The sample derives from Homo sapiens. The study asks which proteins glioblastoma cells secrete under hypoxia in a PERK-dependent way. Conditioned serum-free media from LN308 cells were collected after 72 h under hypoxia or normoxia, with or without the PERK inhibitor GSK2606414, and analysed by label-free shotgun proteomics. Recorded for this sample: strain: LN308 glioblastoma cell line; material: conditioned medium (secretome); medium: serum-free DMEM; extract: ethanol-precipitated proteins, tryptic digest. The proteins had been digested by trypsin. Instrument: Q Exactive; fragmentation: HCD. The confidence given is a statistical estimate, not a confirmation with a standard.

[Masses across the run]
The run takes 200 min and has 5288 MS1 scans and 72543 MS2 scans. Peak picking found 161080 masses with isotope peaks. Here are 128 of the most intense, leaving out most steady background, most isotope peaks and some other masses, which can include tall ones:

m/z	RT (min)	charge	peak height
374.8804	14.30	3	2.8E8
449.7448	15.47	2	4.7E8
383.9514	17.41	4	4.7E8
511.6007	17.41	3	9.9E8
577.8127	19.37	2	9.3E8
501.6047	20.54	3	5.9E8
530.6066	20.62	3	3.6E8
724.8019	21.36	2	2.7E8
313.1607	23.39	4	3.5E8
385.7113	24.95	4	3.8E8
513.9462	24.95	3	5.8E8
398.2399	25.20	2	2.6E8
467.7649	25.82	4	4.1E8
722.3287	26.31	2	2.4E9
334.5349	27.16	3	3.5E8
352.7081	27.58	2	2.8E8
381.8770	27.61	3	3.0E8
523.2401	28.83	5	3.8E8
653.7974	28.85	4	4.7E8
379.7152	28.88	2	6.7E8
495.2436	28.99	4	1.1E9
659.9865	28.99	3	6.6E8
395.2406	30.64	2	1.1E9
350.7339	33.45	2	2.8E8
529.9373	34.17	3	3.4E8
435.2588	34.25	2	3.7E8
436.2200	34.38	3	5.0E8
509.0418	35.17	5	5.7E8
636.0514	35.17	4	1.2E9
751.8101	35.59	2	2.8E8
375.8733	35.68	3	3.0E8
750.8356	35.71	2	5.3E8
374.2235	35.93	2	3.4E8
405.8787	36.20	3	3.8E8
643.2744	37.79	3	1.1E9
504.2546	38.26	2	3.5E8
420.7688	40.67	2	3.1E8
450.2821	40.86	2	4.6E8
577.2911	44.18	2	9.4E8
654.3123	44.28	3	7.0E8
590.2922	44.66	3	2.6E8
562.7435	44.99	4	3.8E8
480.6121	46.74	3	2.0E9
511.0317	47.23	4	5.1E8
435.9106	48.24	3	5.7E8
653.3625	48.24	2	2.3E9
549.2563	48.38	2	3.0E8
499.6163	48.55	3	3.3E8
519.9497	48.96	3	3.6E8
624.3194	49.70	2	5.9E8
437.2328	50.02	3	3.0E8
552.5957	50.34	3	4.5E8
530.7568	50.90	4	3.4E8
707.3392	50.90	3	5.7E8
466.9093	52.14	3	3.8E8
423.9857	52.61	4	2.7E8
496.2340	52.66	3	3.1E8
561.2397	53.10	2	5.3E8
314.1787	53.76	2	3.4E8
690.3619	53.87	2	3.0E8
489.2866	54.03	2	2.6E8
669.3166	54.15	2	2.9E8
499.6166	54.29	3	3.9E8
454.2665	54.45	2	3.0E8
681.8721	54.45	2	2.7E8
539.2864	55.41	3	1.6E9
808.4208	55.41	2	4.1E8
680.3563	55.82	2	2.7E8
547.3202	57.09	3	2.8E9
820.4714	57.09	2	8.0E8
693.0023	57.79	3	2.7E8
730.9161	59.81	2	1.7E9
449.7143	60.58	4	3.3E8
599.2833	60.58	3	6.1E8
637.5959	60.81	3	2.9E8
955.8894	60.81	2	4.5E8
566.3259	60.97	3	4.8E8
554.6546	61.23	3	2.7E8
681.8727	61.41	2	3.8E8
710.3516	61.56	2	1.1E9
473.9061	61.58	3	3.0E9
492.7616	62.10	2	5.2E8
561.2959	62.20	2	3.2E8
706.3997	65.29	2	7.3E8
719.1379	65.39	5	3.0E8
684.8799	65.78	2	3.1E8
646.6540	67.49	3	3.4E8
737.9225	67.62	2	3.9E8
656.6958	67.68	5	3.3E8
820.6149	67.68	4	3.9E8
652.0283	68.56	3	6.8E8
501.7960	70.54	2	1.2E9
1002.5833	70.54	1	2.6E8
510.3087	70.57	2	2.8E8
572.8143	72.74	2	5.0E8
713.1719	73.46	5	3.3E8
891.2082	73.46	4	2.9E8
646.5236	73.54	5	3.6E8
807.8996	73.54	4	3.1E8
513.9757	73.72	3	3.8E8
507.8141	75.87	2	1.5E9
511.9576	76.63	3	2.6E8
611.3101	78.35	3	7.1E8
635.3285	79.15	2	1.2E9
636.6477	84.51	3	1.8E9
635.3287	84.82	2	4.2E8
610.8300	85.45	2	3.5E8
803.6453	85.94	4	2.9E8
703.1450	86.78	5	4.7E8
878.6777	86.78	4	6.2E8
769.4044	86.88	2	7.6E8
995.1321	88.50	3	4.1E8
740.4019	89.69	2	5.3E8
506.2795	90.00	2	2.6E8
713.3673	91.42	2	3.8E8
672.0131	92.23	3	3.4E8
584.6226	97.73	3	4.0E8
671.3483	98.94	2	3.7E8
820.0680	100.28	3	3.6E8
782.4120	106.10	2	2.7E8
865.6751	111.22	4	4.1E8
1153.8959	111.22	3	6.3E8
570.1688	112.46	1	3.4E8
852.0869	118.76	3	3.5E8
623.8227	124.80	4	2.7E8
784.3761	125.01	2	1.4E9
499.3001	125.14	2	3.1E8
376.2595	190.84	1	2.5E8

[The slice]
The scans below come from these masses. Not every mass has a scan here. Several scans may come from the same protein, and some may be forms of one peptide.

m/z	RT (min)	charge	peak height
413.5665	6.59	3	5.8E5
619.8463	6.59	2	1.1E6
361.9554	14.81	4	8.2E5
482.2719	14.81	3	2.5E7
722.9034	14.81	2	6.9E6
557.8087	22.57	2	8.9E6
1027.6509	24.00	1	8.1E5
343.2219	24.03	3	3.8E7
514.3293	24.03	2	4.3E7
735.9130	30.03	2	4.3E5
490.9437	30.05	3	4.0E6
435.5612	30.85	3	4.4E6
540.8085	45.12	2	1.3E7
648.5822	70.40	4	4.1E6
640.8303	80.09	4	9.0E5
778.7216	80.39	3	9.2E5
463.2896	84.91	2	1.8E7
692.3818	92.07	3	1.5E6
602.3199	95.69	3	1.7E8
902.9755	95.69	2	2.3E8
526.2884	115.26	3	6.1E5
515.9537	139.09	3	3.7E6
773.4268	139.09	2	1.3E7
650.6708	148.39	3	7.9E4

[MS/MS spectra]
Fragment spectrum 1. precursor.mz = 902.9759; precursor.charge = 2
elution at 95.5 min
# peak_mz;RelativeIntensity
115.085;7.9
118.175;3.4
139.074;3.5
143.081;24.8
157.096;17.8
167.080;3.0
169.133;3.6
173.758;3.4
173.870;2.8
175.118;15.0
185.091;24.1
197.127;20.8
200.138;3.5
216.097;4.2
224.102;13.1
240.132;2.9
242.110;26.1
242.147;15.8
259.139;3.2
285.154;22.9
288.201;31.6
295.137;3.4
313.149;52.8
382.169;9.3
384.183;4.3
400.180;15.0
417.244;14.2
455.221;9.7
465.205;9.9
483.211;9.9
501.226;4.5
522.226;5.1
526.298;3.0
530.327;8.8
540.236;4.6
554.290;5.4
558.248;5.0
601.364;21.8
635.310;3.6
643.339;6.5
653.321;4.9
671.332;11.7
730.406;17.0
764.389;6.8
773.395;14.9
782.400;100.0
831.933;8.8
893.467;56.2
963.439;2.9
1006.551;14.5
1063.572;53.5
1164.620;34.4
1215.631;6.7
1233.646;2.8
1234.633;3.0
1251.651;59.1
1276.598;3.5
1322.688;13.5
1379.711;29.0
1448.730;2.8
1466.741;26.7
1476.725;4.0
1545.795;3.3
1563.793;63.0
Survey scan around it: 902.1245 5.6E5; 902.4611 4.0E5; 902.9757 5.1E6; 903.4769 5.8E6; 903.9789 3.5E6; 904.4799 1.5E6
Call: AAVPSGASTGIYEALELR (firm)
Peak annotations:
* 115.085 = a2
* 143.081 = b2
* 157.096 = int PS-CO
* 167.080 = int PS-H2O
* 169.133 = int VP-CO
* 175.118 = y1
* 185.091 = int PS
* 197.127 = int VP
* 216.097 = int SGA
* 224.102 = int PSG-H2O
* 242.110 = int PSG
* 242.147 = b3
* 288.201 = y2
* 313.149 = int PSGA
* 400.180 = int PSGAS
* 417.244 = y3
* 501.226 = int PSGAST
* 526.298 = a7
* 530.327 = y4
* 554.290 = b7
* 601.364 = y5
* 730.406 = y6
* 773.395 = y15-H2O++
* 782.400 = y15++
* 831.933 = y16++
* 893.467 = y7
* 1006.551 = y8
* 1063.572 = y9
* 1164.620 = y10
* 1233.646 = y11-H2O
* 1234.633 = y11-NH3
* 1251.651 = y11
* 1322.688 = y12
* 1379.711 = y13
* 1448.730 = y14-H2O
* 1466.741 = y14
* 1545.795 = y15-H2O
* 1563.793 = y15

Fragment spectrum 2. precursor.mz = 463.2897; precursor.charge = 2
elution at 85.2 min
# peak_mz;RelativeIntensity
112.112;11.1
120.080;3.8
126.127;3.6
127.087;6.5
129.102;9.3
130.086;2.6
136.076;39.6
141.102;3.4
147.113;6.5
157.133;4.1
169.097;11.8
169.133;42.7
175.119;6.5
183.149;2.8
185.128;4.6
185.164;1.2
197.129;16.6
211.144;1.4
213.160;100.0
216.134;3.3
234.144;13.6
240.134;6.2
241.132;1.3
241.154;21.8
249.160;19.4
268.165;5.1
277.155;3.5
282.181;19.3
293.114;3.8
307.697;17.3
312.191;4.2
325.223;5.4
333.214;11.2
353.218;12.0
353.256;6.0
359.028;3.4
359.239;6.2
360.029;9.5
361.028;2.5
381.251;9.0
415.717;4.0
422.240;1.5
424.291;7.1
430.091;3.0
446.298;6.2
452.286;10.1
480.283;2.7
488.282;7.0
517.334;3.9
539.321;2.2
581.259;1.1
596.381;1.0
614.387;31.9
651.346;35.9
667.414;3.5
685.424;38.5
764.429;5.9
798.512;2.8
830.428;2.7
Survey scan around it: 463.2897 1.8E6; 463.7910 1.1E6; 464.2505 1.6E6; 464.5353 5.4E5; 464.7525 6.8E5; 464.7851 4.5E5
Call: [+26.0157]-TIAPALVSK (fair)
Peak annotations:
* 129.102 = y1-H2O
* 130.086 = y1-NH3
* 141.102 = int AP-CO
* 147.113 = y1
* 157.133 = int IA-CO
* 169.097 = int AP
* 185.128 = int IA
* 213.160 = a2
* 216.134 = y2-H2O
* 234.144 = y2
* 240.134 = int APA
* 241.154 = b2
* 282.181 = int IAP
* 307.697 = y6++
* 312.191 = b3
* 333.214 = y3
* 353.218 = int IAPA
* 381.251 = int PALV
* 446.298 = y4
* 452.286 = a5
* 480.283 = b5
* 517.334 = y5
* 596.381 = y6-H2O
* 614.387 = y6
* 667.414 = y7-H2O
* 685.424 = y7
* 798.512 = y8

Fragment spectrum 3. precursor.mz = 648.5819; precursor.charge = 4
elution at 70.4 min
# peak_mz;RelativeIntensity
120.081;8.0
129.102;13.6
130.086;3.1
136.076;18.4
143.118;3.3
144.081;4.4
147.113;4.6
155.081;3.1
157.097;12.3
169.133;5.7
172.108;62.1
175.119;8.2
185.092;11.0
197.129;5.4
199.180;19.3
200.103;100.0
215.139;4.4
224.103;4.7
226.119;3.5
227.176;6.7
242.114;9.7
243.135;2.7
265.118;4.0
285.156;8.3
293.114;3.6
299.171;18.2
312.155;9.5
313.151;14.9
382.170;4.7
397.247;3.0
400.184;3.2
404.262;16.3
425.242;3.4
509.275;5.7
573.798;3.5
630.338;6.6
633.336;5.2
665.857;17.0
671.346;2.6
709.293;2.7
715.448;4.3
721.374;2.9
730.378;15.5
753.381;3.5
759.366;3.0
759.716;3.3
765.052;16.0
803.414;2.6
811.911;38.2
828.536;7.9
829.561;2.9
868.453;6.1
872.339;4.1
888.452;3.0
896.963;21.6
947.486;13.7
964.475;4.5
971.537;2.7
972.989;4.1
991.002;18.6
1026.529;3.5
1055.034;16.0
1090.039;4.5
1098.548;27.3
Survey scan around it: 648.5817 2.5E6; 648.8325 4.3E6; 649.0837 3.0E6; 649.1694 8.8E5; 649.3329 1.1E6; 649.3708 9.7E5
Call: [+57.0215]-AAVPSGASTGIYEALELRDNDKTR (fair)
Peak annotations:
* 136.076 = immonium Y
* 157.097 = int PS-CO
* 169.133 = int VP-CO
* 172.108 = a2
* 175.119 = y1
* 185.092 = int PS
* 197.129 = int VP
* 200.103 = b2
* 215.139 = int LE-CO
* 224.103 = int PSG-H2O
* 242.114 = int PSG
* 243.135 = int LE
* 265.118 = int YE-CO
* 293.114 = int YE
* 299.171 = b3
* 313.151 = int PSGA
* 400.184 = int PSGAS
* 404.262 = y3
* 509.275 = y8++
* 573.798 = y9++
* 630.338 = y10++
* 633.336 = y5
* 665.857 = y11++
* 721.374 = y12-H2O++
* 730.378 = y12++
* 765.052 = y21+++
* 811.911 = y13++
* 868.453 = y14++
* 888.452 = y15-NH3++
* 896.963 = y15++
* 947.486 = y16++
* 991.002 = y17++
* 1026.529 = y18++
* 1055.034 = y19++
* 1090.039 = y20-NH3++
* 1098.548 = y20++

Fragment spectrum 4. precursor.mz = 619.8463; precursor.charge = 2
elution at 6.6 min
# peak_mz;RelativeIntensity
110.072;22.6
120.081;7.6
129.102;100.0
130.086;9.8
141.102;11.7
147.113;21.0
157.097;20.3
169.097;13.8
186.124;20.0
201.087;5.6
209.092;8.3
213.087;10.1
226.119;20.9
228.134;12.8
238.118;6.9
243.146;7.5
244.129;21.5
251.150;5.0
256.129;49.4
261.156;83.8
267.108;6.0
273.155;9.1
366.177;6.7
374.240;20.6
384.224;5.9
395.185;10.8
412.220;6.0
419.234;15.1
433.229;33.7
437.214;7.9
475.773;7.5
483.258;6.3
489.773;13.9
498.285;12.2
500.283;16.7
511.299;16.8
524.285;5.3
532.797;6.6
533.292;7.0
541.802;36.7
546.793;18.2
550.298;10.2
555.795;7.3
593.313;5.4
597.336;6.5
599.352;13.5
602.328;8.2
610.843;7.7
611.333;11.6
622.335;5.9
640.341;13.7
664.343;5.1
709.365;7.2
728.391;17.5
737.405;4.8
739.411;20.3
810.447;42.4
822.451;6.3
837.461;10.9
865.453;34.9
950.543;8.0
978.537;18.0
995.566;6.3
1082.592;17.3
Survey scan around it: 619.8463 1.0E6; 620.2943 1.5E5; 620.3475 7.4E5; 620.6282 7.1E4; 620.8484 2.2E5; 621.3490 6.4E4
Call: GVSK[+57.0215]AVEHINK (good)
Peak annotations:
* 110.072 = immonium H
* 129.102 = a2
* 130.086 = y1-NH3
* 147.113 = y1
* 157.097 = b2
* 226.119 = b3-H2O
* 228.134 = int IN
* 243.146 = y2-H2O
* 244.129 = b3
* 251.150 = int HI
* 261.156 = y2
* 267.108 = int EH
* 273.155 = int SK[+57.0215]
* 366.177 = int VEH
* 374.240 = y3
* 412.220 = b4-NH3
* 433.229 = b8++
* 437.214 = int AVEH
* 483.258 = b5-NH3
* 489.773 = b9++
* 498.285 = y8++
* 500.283 = b5
* 511.299 = y4
* 532.797 = y9-H2O++
* 533.292 = y9-NH3++
* 541.802 = y9++
* 546.793 = b10++
* 599.352 = b6
* 610.843 = p-H2O++
* 611.333 = p-NH3++
* 622.335 = y5-H2O
* 640.341 = y5
* 728.391 = b7
* 739.411 = y6
* 810.447 = y7
* 837.461 = a8
* 865.453 = b8
* 950.543 = a9
* 978.537 = b9
* 995.566 = y8
* 1082.592 = y9

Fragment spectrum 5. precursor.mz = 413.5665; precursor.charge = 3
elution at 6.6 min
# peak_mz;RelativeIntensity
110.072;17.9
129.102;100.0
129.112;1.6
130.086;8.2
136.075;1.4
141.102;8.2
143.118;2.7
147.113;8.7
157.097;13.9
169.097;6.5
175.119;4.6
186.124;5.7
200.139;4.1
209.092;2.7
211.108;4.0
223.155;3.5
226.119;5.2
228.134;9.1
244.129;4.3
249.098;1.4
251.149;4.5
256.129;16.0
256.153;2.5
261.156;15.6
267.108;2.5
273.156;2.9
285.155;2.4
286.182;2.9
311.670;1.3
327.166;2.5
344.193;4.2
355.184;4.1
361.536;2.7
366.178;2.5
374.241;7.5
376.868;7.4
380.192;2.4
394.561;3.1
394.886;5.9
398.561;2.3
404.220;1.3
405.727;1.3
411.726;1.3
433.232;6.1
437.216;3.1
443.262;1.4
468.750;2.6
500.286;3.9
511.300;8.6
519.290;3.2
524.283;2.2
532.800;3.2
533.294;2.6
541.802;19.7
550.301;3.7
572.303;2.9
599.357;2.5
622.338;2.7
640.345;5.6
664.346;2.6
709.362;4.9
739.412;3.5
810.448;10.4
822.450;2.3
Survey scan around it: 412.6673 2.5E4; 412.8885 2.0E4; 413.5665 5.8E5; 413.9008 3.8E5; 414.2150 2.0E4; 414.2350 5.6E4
The same neutral mass as scan 4, in a different charge state and at about the same time. Shared peaks include that scan's y1, y2, y3, y4, y5, y6, y7 and y9++.
Call: GVSK[+57.0215]AVEHINK (fair)
Peak annotations:
* 110.072 = immonium H
* 129.102 = a2
* 130.086 = y1-NH3
* 147.113 = y1
* 157.097 = b2
* 200.139 = int IN-CO
* 223.155 = int HI-CO
* 226.119 = b3-H2O
* 228.134 = int IN
* 244.129 = b3
* 249.098 = int EH-H2O
* 251.149 = int HI
* 256.153 = y4++
* 261.156 = y2
* 267.108 = int EH
* 273.156 = int SK[+57.0215]
* 311.670 = y5-H2O++
* 344.193 = int SK[+57.0215]A
* 361.536 = y9+++
* 366.178 = int VEH
* 374.241 = y3
* 380.192 = int EHI
* 394.561 = y10+++
* 405.727 = y7++
* 433.232 = b8++
* 437.216 = int AVEH
* 443.262 = int VSK[+57.0215]A
* 500.286 = b5
* 511.300 = y4
* 532.800 = y9-H2O++
* 533.294 = y9-NH3++
* 541.802 = y9++
* 599.357 = b6
* 622.338 = y5-H2O
* 640.345 = y5
* 739.412 = y6
* 810.448 = y7

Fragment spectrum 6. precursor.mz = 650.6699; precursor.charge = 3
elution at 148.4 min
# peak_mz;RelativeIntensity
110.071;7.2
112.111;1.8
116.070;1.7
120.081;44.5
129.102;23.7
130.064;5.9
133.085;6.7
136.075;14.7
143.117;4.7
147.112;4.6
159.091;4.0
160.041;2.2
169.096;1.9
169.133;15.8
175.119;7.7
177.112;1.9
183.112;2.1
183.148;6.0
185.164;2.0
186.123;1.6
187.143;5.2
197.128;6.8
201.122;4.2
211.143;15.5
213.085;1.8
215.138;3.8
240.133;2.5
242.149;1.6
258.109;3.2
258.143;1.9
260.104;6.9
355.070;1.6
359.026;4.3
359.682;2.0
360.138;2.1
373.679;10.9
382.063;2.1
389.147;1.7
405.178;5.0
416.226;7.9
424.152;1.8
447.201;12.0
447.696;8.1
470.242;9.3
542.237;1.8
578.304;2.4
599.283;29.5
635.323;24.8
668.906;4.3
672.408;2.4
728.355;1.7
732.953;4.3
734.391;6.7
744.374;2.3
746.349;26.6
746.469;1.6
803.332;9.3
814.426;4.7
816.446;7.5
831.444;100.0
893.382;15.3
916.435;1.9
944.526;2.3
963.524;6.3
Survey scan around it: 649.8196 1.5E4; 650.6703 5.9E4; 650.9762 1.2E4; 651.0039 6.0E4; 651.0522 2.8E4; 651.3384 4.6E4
Call: [+26.0157]-LAMQEFM[+15.9949]ILPVGAANFR (good)
Peak annotations:
* 112.111 = a1
* 120.081 = immonium F
* 169.133 = int PV-CO
* 175.119 = y1
* 183.148 = a2
* 197.128 = int PV
* 211.143 = b2
* 258.109 = int QE
* 260.104 = int MQ
* 389.147 = int MQE
* 405.178 = int QEF
* 416.226 = y8++
* 424.152 = int EFM[+15.9949]
* 470.242 = b4
* 578.304 = y5
* 599.283 = b5
* 635.323 = y6
* 734.391 = y7
* 746.349 = b6
* 831.444 = y8
* 893.382 = b7
* 944.526 = y9

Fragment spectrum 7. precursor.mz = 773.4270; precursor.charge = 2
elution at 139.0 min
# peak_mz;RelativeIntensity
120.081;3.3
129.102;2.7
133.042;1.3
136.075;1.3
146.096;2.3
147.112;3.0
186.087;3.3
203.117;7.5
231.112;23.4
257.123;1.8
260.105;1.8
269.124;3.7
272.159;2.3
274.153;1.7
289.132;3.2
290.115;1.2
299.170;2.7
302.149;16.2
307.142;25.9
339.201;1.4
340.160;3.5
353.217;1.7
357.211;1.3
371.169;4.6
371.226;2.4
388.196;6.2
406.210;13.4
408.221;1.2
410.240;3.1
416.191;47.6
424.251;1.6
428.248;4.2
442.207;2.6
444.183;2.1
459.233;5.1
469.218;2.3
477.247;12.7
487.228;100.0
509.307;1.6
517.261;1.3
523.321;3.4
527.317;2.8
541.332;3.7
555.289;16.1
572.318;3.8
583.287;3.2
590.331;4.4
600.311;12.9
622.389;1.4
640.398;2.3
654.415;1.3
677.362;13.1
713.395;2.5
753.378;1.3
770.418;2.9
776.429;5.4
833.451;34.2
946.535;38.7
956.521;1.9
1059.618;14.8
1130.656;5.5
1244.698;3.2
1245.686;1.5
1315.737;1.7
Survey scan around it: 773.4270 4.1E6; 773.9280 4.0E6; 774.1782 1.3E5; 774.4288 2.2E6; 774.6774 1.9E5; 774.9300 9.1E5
Call: [+26.0157]-FGANAILGVSLAVC[+57.0215]K (good)
Peak annotations:
* 120.081 = immonium F
* 129.102 = y1-H2O
* 133.042 = immonium C(cam)
* 146.096 = a1
* 147.112 = y1
* 186.087 = int AN
* 203.117 = a2
* 231.112 = b2
* 257.123 = int ANA
* 260.105 = int VC[+57.0215]
* 272.159 = int SLA
* 274.153 = a3
* 289.132 = y2-H2O
* 290.115 = y2-NH3
* 299.170 = int NAI
* 302.149 = b3
* 307.142 = y2
* 357.211 = int LGVS
* 371.226 = int VSLA
* 388.196 = y3-H2O
* 406.210 = y3
* 408.221 = y8-H2O++
* 416.191 = b4
* 459.233 = y4-H2O
* 469.218 = b5-H2O
* 477.247 = y4
* 487.228 = b5
* 572.318 = a6
* 583.287 = b6-NH3
* 590.331 = y5
* 600.311 = b6
* 677.362 = y6
* 713.395 = b7
* 770.418 = b8
* 776.429 = y7
* 833.451 = y8
* 946.535 = y9
* 956.521 = b10
* 1059.618 = y10
* 1130.656 = y11
* 1244.698 = y12
* 1315.737 = y13

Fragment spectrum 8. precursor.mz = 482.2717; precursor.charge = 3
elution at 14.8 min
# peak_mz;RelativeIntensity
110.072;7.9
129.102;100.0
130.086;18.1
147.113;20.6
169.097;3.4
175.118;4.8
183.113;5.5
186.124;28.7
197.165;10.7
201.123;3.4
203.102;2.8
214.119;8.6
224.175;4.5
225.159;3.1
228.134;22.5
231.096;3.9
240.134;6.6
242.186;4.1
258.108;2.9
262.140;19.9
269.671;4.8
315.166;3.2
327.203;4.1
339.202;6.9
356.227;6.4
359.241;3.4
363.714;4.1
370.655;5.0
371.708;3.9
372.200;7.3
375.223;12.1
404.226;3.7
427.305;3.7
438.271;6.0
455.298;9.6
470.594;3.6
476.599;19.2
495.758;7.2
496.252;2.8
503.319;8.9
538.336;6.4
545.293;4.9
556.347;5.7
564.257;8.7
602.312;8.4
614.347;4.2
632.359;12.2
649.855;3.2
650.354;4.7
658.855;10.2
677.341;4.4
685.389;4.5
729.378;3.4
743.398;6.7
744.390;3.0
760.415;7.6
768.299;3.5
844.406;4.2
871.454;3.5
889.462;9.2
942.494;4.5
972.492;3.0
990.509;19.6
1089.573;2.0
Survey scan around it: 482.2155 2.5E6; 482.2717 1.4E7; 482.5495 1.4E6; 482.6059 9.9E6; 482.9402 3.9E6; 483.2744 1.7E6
Call: KLNVTEQEKIDK (firm)
Peak annotations:
* 129.102 = y1-H2O
* 130.086 = y1-NH3
* 147.113 = y1
* 183.113 = int VT-H2O
* 186.124 = int NV-CO
* 201.123 = int VT
* 203.102 = int TE-CO
* 214.119 = int NV
* 224.175 = b2-H2O
* 225.159 = b2-NH3
* 228.134 = int LN
* 231.096 = int TE
* 242.186 = b2
* 258.108 = int EQ
* 262.140 = y2
* 269.671 = b5-H2O++
* 315.166 = int NVT
* 327.203 = int LNV
* 339.202 = b3-NH3
* 356.227 = b3
* 371.708 = y6-H2O++
* 372.200 = y6-NH3++
* 375.223 = y3
* 427.305 = a4
* 438.271 = b4-NH3
* 455.298 = b4
* 476.599 = p-NH3+++
* 495.758 = y8++
* 503.319 = y4
* 538.336 = b5-H2O
* 545.293 = y9++
* 556.347 = b5
* 602.312 = y10++
* 614.347 = y5-H2O
* 632.359 = y5
* 649.855 = b11++
* 650.354 = b11++ isotope
* 658.855 = y11++
* 685.389 = b6
* 743.398 = y6-NH3
* 760.415 = y6
* 871.454 = y7-H2O
* 889.462 = y7
* 942.494 = b8
* 972.492 = y8-H2O
* 990.509 = y8
* 1089.573 = y9

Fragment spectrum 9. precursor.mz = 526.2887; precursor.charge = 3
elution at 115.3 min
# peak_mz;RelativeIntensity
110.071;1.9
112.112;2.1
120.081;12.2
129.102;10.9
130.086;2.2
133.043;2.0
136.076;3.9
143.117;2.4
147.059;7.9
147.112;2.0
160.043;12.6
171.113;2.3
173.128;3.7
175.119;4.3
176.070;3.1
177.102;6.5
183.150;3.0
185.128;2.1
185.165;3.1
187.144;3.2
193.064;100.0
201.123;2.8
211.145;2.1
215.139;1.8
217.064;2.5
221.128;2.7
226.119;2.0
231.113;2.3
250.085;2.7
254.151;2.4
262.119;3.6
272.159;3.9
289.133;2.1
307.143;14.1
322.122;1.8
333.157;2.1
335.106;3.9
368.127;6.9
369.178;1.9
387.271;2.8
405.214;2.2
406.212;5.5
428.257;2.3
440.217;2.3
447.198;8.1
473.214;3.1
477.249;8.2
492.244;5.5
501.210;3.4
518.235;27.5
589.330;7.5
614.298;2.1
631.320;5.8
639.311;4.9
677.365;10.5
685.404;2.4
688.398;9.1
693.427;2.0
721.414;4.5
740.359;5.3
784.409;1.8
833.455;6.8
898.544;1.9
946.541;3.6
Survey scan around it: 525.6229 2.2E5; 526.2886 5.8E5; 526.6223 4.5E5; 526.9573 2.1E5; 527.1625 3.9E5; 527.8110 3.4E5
Against scan 7, the neutral mass is about 31.00 Da heavier. Recurring here: that scan's y1, y2, y3, y4, y6, y8 and y9. Shifted by that mass: that scan's b2 to 262.119, b3 to 333.157, b4 to 447.198, b5 to 518.235, b6 to 631.320.
Call: [+57.0215]-FGANAILGVSLAVC[+57.0215]K (fair)
Peak annotations:
* 120.081 = immonium F
* 129.102 = y1-H2O
* 130.086 = y1-NH3
* 133.043 = immonium C(cam)
* 147.112 = y1
* 177.102 = a1
* 254.151 = int SLA-H2O
* 262.119 = b2
* 272.159 = int SLA
* 289.133 = y2-H2O
* 307.143 = y2
* 333.157 = b3
* 406.212 = y3
* 447.198 = b4
* 477.249 = y4
* 501.210 = b5-NH3
* 518.235 = b5
* 614.298 = b6-NH3
* 631.320 = b6
* 677.365 = y6
* 833.455 = y8
* 946.541 = y9

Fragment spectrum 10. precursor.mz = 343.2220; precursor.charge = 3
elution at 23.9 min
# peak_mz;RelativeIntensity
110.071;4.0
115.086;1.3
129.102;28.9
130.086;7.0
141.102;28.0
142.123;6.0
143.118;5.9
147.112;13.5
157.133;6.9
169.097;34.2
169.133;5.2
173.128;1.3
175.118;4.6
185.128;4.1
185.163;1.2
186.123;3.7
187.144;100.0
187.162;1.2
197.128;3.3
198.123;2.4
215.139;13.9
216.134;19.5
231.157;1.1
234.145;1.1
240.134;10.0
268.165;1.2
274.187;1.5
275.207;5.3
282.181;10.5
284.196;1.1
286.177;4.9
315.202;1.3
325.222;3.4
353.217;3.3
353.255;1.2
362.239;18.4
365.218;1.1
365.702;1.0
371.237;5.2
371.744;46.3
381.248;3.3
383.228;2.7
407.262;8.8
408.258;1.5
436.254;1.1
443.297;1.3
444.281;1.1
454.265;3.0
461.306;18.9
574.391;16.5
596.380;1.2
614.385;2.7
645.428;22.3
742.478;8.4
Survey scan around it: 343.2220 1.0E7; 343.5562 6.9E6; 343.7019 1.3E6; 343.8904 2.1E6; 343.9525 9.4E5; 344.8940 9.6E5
Call: TIAPALVSKK (firm)
Peak annotations:
* 129.102 = y1-H2O
* 130.086 = y1-NH3
* 141.102 = int AP-CO
* 147.112 = y1
* 157.133 = int IA-CO
* 169.097 = int AP
* 185.128 = int IA
* 187.144 = a2
* 197.128 = b2-H2O
* 198.123 = int SK-H2O
* 215.139 = b2
* 216.134 = int SK
* 231.157 = y4++
* 240.134 = int APA
* 268.165 = b3-H2O
* 275.207 = y2
* 282.181 = int IAP
* 284.196 = int ALV
* 286.177 = b3
* 315.202 = int VSK
* 353.217 = int IAPA
* 362.239 = y3
* 365.218 = b4-H2O
* 371.744 = y7++
* 381.248 = int PALV
* 383.228 = b4
* 407.262 = y8++
* 436.254 = b5-H2O
* 443.297 = y4-H2O
* 444.281 = y4-NH3
* 454.265 = b5
* 461.306 = y4
* 574.391 = y5
* 645.428 = y6
* 742.478 = y7

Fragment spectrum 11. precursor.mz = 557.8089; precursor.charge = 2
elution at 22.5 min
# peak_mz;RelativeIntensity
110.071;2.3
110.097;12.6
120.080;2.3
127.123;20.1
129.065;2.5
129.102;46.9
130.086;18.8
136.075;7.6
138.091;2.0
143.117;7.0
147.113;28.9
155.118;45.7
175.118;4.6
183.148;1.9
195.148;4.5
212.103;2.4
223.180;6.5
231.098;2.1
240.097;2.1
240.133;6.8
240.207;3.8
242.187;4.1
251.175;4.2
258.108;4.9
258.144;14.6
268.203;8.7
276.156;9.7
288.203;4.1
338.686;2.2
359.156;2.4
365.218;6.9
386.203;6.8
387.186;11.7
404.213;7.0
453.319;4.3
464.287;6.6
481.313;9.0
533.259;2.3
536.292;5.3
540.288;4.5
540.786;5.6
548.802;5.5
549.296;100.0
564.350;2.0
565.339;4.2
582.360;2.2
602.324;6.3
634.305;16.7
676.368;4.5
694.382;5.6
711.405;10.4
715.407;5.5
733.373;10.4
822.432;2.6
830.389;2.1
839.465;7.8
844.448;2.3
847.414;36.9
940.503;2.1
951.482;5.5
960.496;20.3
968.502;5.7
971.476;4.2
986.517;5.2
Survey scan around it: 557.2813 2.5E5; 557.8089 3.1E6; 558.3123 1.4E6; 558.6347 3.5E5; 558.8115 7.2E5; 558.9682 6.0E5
Call: [+26.0157]-KLNVTEQEK (good)
Peak annotations:
* 127.123 = a1
* 129.102 = y1-H2O
* 130.086 = y1-NH3
* 147.113 = y1
* 155.118 = b1
* 231.098 = int TE
* 240.097 = int EQ-H2O
* 240.207 = a2
* 251.175 = b2-NH3
* 258.108 = int EQ
* 258.144 = y2-H2O
* 268.203 = b2
* 276.156 = y2
* 359.156 = int TEQ
* 365.218 = b3-NH3
* 386.203 = y3-H2O
* 387.186 = y3-NH3
* 404.213 = y3
* 453.319 = a4
* 464.287 = b4-NH3
* 481.313 = b4
* 533.259 = y4
* 548.802 = p-H2O++
* 549.296 = p-NH3++
* 564.350 = b5-H2O
* 565.339 = b5-NH3
* 582.360 = b5
* 634.305 = y5
* 694.382 = b6-NH3
* 711.405 = b6
* 733.373 = y6
* 822.432 = b7-NH3
* 830.389 = y7-NH3
* 839.465 = b7
* 847.414 = y7
* 940.503 = a8
* 951.482 = b8-NH3
* 960.496 = y8
* 968.502 = b8

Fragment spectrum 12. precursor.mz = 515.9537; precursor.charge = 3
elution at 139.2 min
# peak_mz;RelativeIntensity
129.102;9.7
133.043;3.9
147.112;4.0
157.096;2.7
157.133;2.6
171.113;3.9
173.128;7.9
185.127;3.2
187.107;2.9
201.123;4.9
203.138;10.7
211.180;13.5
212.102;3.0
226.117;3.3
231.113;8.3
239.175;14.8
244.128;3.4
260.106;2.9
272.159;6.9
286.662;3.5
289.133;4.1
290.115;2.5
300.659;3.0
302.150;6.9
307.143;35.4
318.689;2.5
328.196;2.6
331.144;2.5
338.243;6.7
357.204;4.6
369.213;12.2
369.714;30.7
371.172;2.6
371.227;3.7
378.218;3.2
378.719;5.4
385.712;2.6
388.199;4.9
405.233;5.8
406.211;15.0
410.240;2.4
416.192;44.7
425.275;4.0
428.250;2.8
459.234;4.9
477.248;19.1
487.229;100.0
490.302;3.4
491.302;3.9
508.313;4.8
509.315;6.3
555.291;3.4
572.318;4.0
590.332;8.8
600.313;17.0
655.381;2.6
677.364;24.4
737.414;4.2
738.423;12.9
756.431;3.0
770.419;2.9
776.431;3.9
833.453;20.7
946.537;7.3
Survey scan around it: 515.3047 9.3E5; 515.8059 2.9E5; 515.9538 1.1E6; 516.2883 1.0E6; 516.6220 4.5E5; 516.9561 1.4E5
The same neutral mass as scan 7, at another charge and at about the same time. The peaks in common include that scan's y2, y3, y4, y5, y6, y7, y8 and y9.
Call: [+26.0157]-FGANAILGVSLAVC[+57.0215]K (good)
Peak annotations:
* 129.102 = y1-H2O
* 133.043 = immonium C(cam)
* 147.112 = y1
* 157.096 = int GV
* 157.133 = int AI-CO
* 171.113 = int LG
* 173.128 = int SL-CO
* 185.127 = int AI
* 187.107 = int VS
* 201.123 = int SL
* 226.117 = int GVS-H2O
* 231.113 = b2
* 244.128 = int GVS
* 260.106 = int VC[+57.0215]
* 272.159 = int SLA
* 289.133 = y2-H2O
* 290.115 = y2-NH3
* 302.150 = b3
* 307.143 = y2
* 331.144 = int AVC[+57.0215]
* 371.227 = int VSLA
* 388.199 = y3-H2O
* 406.211 = y3
* 416.192 = b4
* 459.234 = y4-H2O
* 477.248 = y4
* 487.229 = b5
* 572.318 = a6
* 590.332 = y5
* 600.313 = b6
* 677.364 = y6
* 770.419 = b8
* 776.431 = y7
* 833.453 = y8
* 946.537 = y9

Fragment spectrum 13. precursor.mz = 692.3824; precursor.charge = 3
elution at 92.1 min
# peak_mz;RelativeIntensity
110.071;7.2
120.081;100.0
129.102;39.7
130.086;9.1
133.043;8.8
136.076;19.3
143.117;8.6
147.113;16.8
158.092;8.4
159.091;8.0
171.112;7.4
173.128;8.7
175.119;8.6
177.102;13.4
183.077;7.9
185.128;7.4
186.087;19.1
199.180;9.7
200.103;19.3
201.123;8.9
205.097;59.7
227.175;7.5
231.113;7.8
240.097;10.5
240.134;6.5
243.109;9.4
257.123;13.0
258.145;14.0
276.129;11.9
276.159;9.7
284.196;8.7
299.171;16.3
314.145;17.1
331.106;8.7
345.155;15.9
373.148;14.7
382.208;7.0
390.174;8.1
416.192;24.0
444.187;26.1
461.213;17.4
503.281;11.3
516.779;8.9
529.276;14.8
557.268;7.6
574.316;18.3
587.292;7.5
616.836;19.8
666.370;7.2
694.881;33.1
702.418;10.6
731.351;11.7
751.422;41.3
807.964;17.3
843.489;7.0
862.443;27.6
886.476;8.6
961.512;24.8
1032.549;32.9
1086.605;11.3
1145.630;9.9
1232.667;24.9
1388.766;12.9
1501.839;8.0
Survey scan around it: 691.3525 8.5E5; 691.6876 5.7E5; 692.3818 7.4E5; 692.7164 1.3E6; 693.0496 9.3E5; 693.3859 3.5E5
Call: FGANAILGVSLAVC[+57.0215]KAGAVEK (firm)
Peak annotations:
* 120.081 = immonium F
* 129.102 = y1-H2O
* 130.086 = y1-NH3
* 133.043 = immonium C(cam)
* 143.117 = int LG-CO
* 147.113 = y1
* 158.092 = int AN-CO
* 171.112 = int LG
* 173.128 = int SL-CO
* 177.102 = a2
* 185.128 = int AI
* 186.087 = int AN
* 199.180 = int IL-CO
* 200.103 = int AGA
* 201.123 = int SL
* 205.097 = b2
* 227.175 = int IL
* 243.109 = int GAN
* 257.123 = int ANA
* 258.145 = y2-H2O
* 276.129 = b3
* 276.159 = y2
* 284.196 = int ILG
* 299.171 = int NAI
* 314.145 = int GANA
* 373.148 = b4-NH3
* 390.174 = b4
* 444.187 = b5-NH3
* 461.213 = b5
* 503.281 = y5
* 516.779 = y10++
* 557.268 = b6-NH3
* 574.316 = y6
* 616.836 = y12++
* 666.370 = y13++
* 694.881 = y14++
* 702.418 = y7
* 807.964 = y16++
* 862.443 = y8
* 961.512 = y9
* 1032.549 = y10
* 1145.630 = y11
* 1232.667 = y12
* 1388.766 = y14

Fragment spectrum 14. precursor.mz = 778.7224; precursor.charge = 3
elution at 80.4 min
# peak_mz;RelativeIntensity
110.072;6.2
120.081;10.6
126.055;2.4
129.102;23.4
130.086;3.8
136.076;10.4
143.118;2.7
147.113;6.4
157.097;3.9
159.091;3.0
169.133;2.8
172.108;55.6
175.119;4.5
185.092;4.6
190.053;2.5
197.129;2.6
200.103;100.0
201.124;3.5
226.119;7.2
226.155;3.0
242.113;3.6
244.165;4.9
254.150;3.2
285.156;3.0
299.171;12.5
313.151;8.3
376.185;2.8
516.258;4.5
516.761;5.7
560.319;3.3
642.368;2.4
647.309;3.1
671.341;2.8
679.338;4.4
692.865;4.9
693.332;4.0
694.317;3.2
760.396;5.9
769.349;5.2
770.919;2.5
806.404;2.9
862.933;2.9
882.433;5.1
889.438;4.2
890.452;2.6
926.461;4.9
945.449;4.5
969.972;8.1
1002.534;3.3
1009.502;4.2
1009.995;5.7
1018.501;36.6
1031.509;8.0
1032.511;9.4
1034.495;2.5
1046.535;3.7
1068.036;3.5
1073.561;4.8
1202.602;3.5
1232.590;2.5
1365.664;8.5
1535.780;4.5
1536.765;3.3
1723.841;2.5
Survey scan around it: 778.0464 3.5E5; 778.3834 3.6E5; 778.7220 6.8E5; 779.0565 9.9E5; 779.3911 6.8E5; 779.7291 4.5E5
Call: unidentified

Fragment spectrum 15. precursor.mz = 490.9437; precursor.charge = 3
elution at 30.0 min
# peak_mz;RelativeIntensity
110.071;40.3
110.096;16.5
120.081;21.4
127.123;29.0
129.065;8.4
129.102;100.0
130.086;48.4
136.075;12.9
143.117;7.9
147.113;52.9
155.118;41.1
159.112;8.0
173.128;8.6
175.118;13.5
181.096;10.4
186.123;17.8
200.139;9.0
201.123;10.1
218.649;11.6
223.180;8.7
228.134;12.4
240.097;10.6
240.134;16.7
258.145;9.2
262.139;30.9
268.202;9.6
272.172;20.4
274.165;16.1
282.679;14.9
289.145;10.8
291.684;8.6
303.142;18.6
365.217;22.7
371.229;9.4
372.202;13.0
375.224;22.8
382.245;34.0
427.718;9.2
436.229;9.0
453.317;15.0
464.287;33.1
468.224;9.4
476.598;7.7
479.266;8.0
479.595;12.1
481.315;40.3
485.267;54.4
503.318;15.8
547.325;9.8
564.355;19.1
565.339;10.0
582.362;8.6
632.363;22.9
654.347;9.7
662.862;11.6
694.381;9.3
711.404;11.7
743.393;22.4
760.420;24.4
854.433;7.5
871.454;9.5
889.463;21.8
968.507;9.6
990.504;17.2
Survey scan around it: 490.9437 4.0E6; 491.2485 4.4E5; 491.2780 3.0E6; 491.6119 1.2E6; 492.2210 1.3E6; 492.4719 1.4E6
Against scan 8, this peptide measures about 26.02 Da heavier. Shared peaks include scan 8's y1, y2, y3, y4, y5, y6, y7 and y8. Shifted by that mass: that scan's b2 to 268.202, b3 to 382.245, b4 to 481.315, b5 to 582.362, b6 to 711.404.
Call: [+26.0157]-KLNVTEQEKIDK (good)
Peak annotations:
* 127.123 = a1
* 129.102 = y1-H2O
* 130.086 = y1-NH3
* 147.113 = y1
* 155.118 = b1
* 173.128 = int VT-CO
* 200.139 = int LN-CO
* 201.123 = int VT
* 228.134 = int LN
* 240.134 = int EK-H2O
* 258.145 = int EK
* 262.139 = y2
* 268.202 = b2
* 282.679 = b5-H2O++
* 291.684 = b5++
* 365.217 = b3-NH3
* 371.229 = int EKI
* 372.202 = y6-NH3++
* 375.224 = y3
* 382.245 = b3
* 436.229 = y7-H2O++
* 453.317 = a4
* 464.287 = b4-NH3
* 481.315 = b4
* 485.267 = p-NH3+++
* 503.318 = y4
* 564.355 = b5-H2O
* 565.339 = b5-NH3
* 582.362 = b5
* 632.363 = y5
* 654.347 = b11-NH3++
* 662.862 = b11++
* 694.381 = b6-NH3
* 711.404 = b6
* 743.393 = y6-NH3
* 760.420 = y6
* 871.454 = y7-H2O
* 889.463 = y7
* 968.507 = b8
* 990.504 = y8

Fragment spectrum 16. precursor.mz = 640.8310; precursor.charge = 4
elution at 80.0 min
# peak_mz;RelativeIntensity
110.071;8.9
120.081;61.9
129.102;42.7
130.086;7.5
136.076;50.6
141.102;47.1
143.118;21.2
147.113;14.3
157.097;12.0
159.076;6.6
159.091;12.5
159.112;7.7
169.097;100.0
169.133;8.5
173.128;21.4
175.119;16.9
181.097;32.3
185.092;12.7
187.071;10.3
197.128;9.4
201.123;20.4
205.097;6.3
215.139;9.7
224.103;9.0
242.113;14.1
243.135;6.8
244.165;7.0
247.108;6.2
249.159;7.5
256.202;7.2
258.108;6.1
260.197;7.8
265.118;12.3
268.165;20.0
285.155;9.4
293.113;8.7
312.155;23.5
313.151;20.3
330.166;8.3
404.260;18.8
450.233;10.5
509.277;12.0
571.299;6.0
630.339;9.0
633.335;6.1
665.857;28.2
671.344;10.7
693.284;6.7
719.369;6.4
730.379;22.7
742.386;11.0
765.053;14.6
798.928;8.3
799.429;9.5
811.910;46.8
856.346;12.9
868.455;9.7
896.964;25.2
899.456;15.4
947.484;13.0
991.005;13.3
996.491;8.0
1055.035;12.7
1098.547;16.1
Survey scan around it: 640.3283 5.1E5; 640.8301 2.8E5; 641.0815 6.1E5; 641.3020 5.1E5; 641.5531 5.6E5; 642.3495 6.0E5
Call: [+26.0157]-AAVPSGASTGIYEALELRDNDKTR (fair)
Peak annotations:
* 136.076 = immonium Y
* 141.102 = a2
* 157.097 = int PS-CO
* 159.076 = int AS
* 169.097 = b2
* 169.133 = int VP-CO
* 175.119 = y1
* 185.092 = int PS
* 197.128 = int VP
* 215.139 = int LE-CO
* 224.103 = int PSG-H2O
* 242.113 = int PSG
* 243.135 = int LE
* 265.118 = int YE-CO
* 268.165 = b3
* 293.113 = int YE
* 313.151 = int PSGA
* 404.260 = y3
* 509.277 = b6
* 630.339 = y10++
* 633.335 = y5
* 665.857 = y11++
* 730.379 = y12++
* 765.053 = y21+++
* 811.910 = y13++
* 868.455 = y14++
* 896.964 = y15++
* 947.484 = y16++
* 991.005 = y17++
* 1055.035 = y19++
* 1098.547 = y20++

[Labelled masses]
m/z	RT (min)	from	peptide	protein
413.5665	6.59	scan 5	GVSK[+57.0215]AVEHINK (uncertain)	ENO1, if the peptide is right
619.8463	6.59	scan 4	GVSK[+57.0215]AVEHINK	ENO1
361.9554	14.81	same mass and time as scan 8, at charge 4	KLNVTEQEKIDK	ENO1
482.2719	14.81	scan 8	KLNVTEQEKIDK	ENO1
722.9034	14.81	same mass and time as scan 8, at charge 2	KLNVTEQEKIDK	ENO1
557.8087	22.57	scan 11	[+26.0157]-KLNVTEQEK	ENO1
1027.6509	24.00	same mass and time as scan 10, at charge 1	TIAPALVSKK	ENO1
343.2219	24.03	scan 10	TIAPALVSKK	ENO1
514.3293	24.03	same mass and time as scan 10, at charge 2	TIAPALVSKK	ENO1
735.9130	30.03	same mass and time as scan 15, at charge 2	[+26.0157]-KLNVTEQEKIDK	ENO1
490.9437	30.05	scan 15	[+26.0157]-KLNVTEQEKIDK	ENO1
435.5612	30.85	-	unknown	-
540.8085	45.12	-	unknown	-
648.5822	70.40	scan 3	[+57.0215]-AAVPSGASTGIYEALELRDNDKTR (uncertain)	ENO1, if the peptide is right
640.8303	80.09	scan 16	[+26.0157]-AAVPSGASTGIYEALELRDNDKTR (uncertain)	ENO1, if the peptide is right
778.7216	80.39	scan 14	unknown	-
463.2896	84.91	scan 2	[+26.0157]-TIAPALVSK (uncertain)	ENO1, if the peptide is right
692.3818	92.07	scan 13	FGANAILGVSLAVC[+57.0215]KAGAVEK	ENO1
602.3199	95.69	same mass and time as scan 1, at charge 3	AAVPSGASTGIYEALELR	ENO1 (or a close relative)
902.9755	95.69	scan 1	AAVPSGASTGIYEALELR	ENO1 (or a close relative)
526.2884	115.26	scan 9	[+57.0215]-FGANAILGVSLAVC[+57.0215]K (uncertain)	ENO1 (or a close relative), if the peptide is right
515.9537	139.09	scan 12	[+26.0157]-FGANAILGVSLAVC[+57.0215]K	ENO1 (or a close relative)
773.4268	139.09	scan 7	[+26.0157]-FGANAILGVSLAVC[+57.0215]K	ENO1 (or a close relative)
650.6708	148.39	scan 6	[+26.0157]-LAMQEFM[+15.9949]ILPVGAANFR	ENO1

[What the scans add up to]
- Scans 1, 4, 6, 7, 8, 10, 11, 12, 13 and 15: 8 peptides of Alpha-enolase (ENO1, P06733). These scans cover residues 33-50, 61-92, 106-126 and 163-179 of its 434 residues. 2 of the peptides could also come from a close relative. Scans 2, 3, 5, 9 and 16 may belong here too.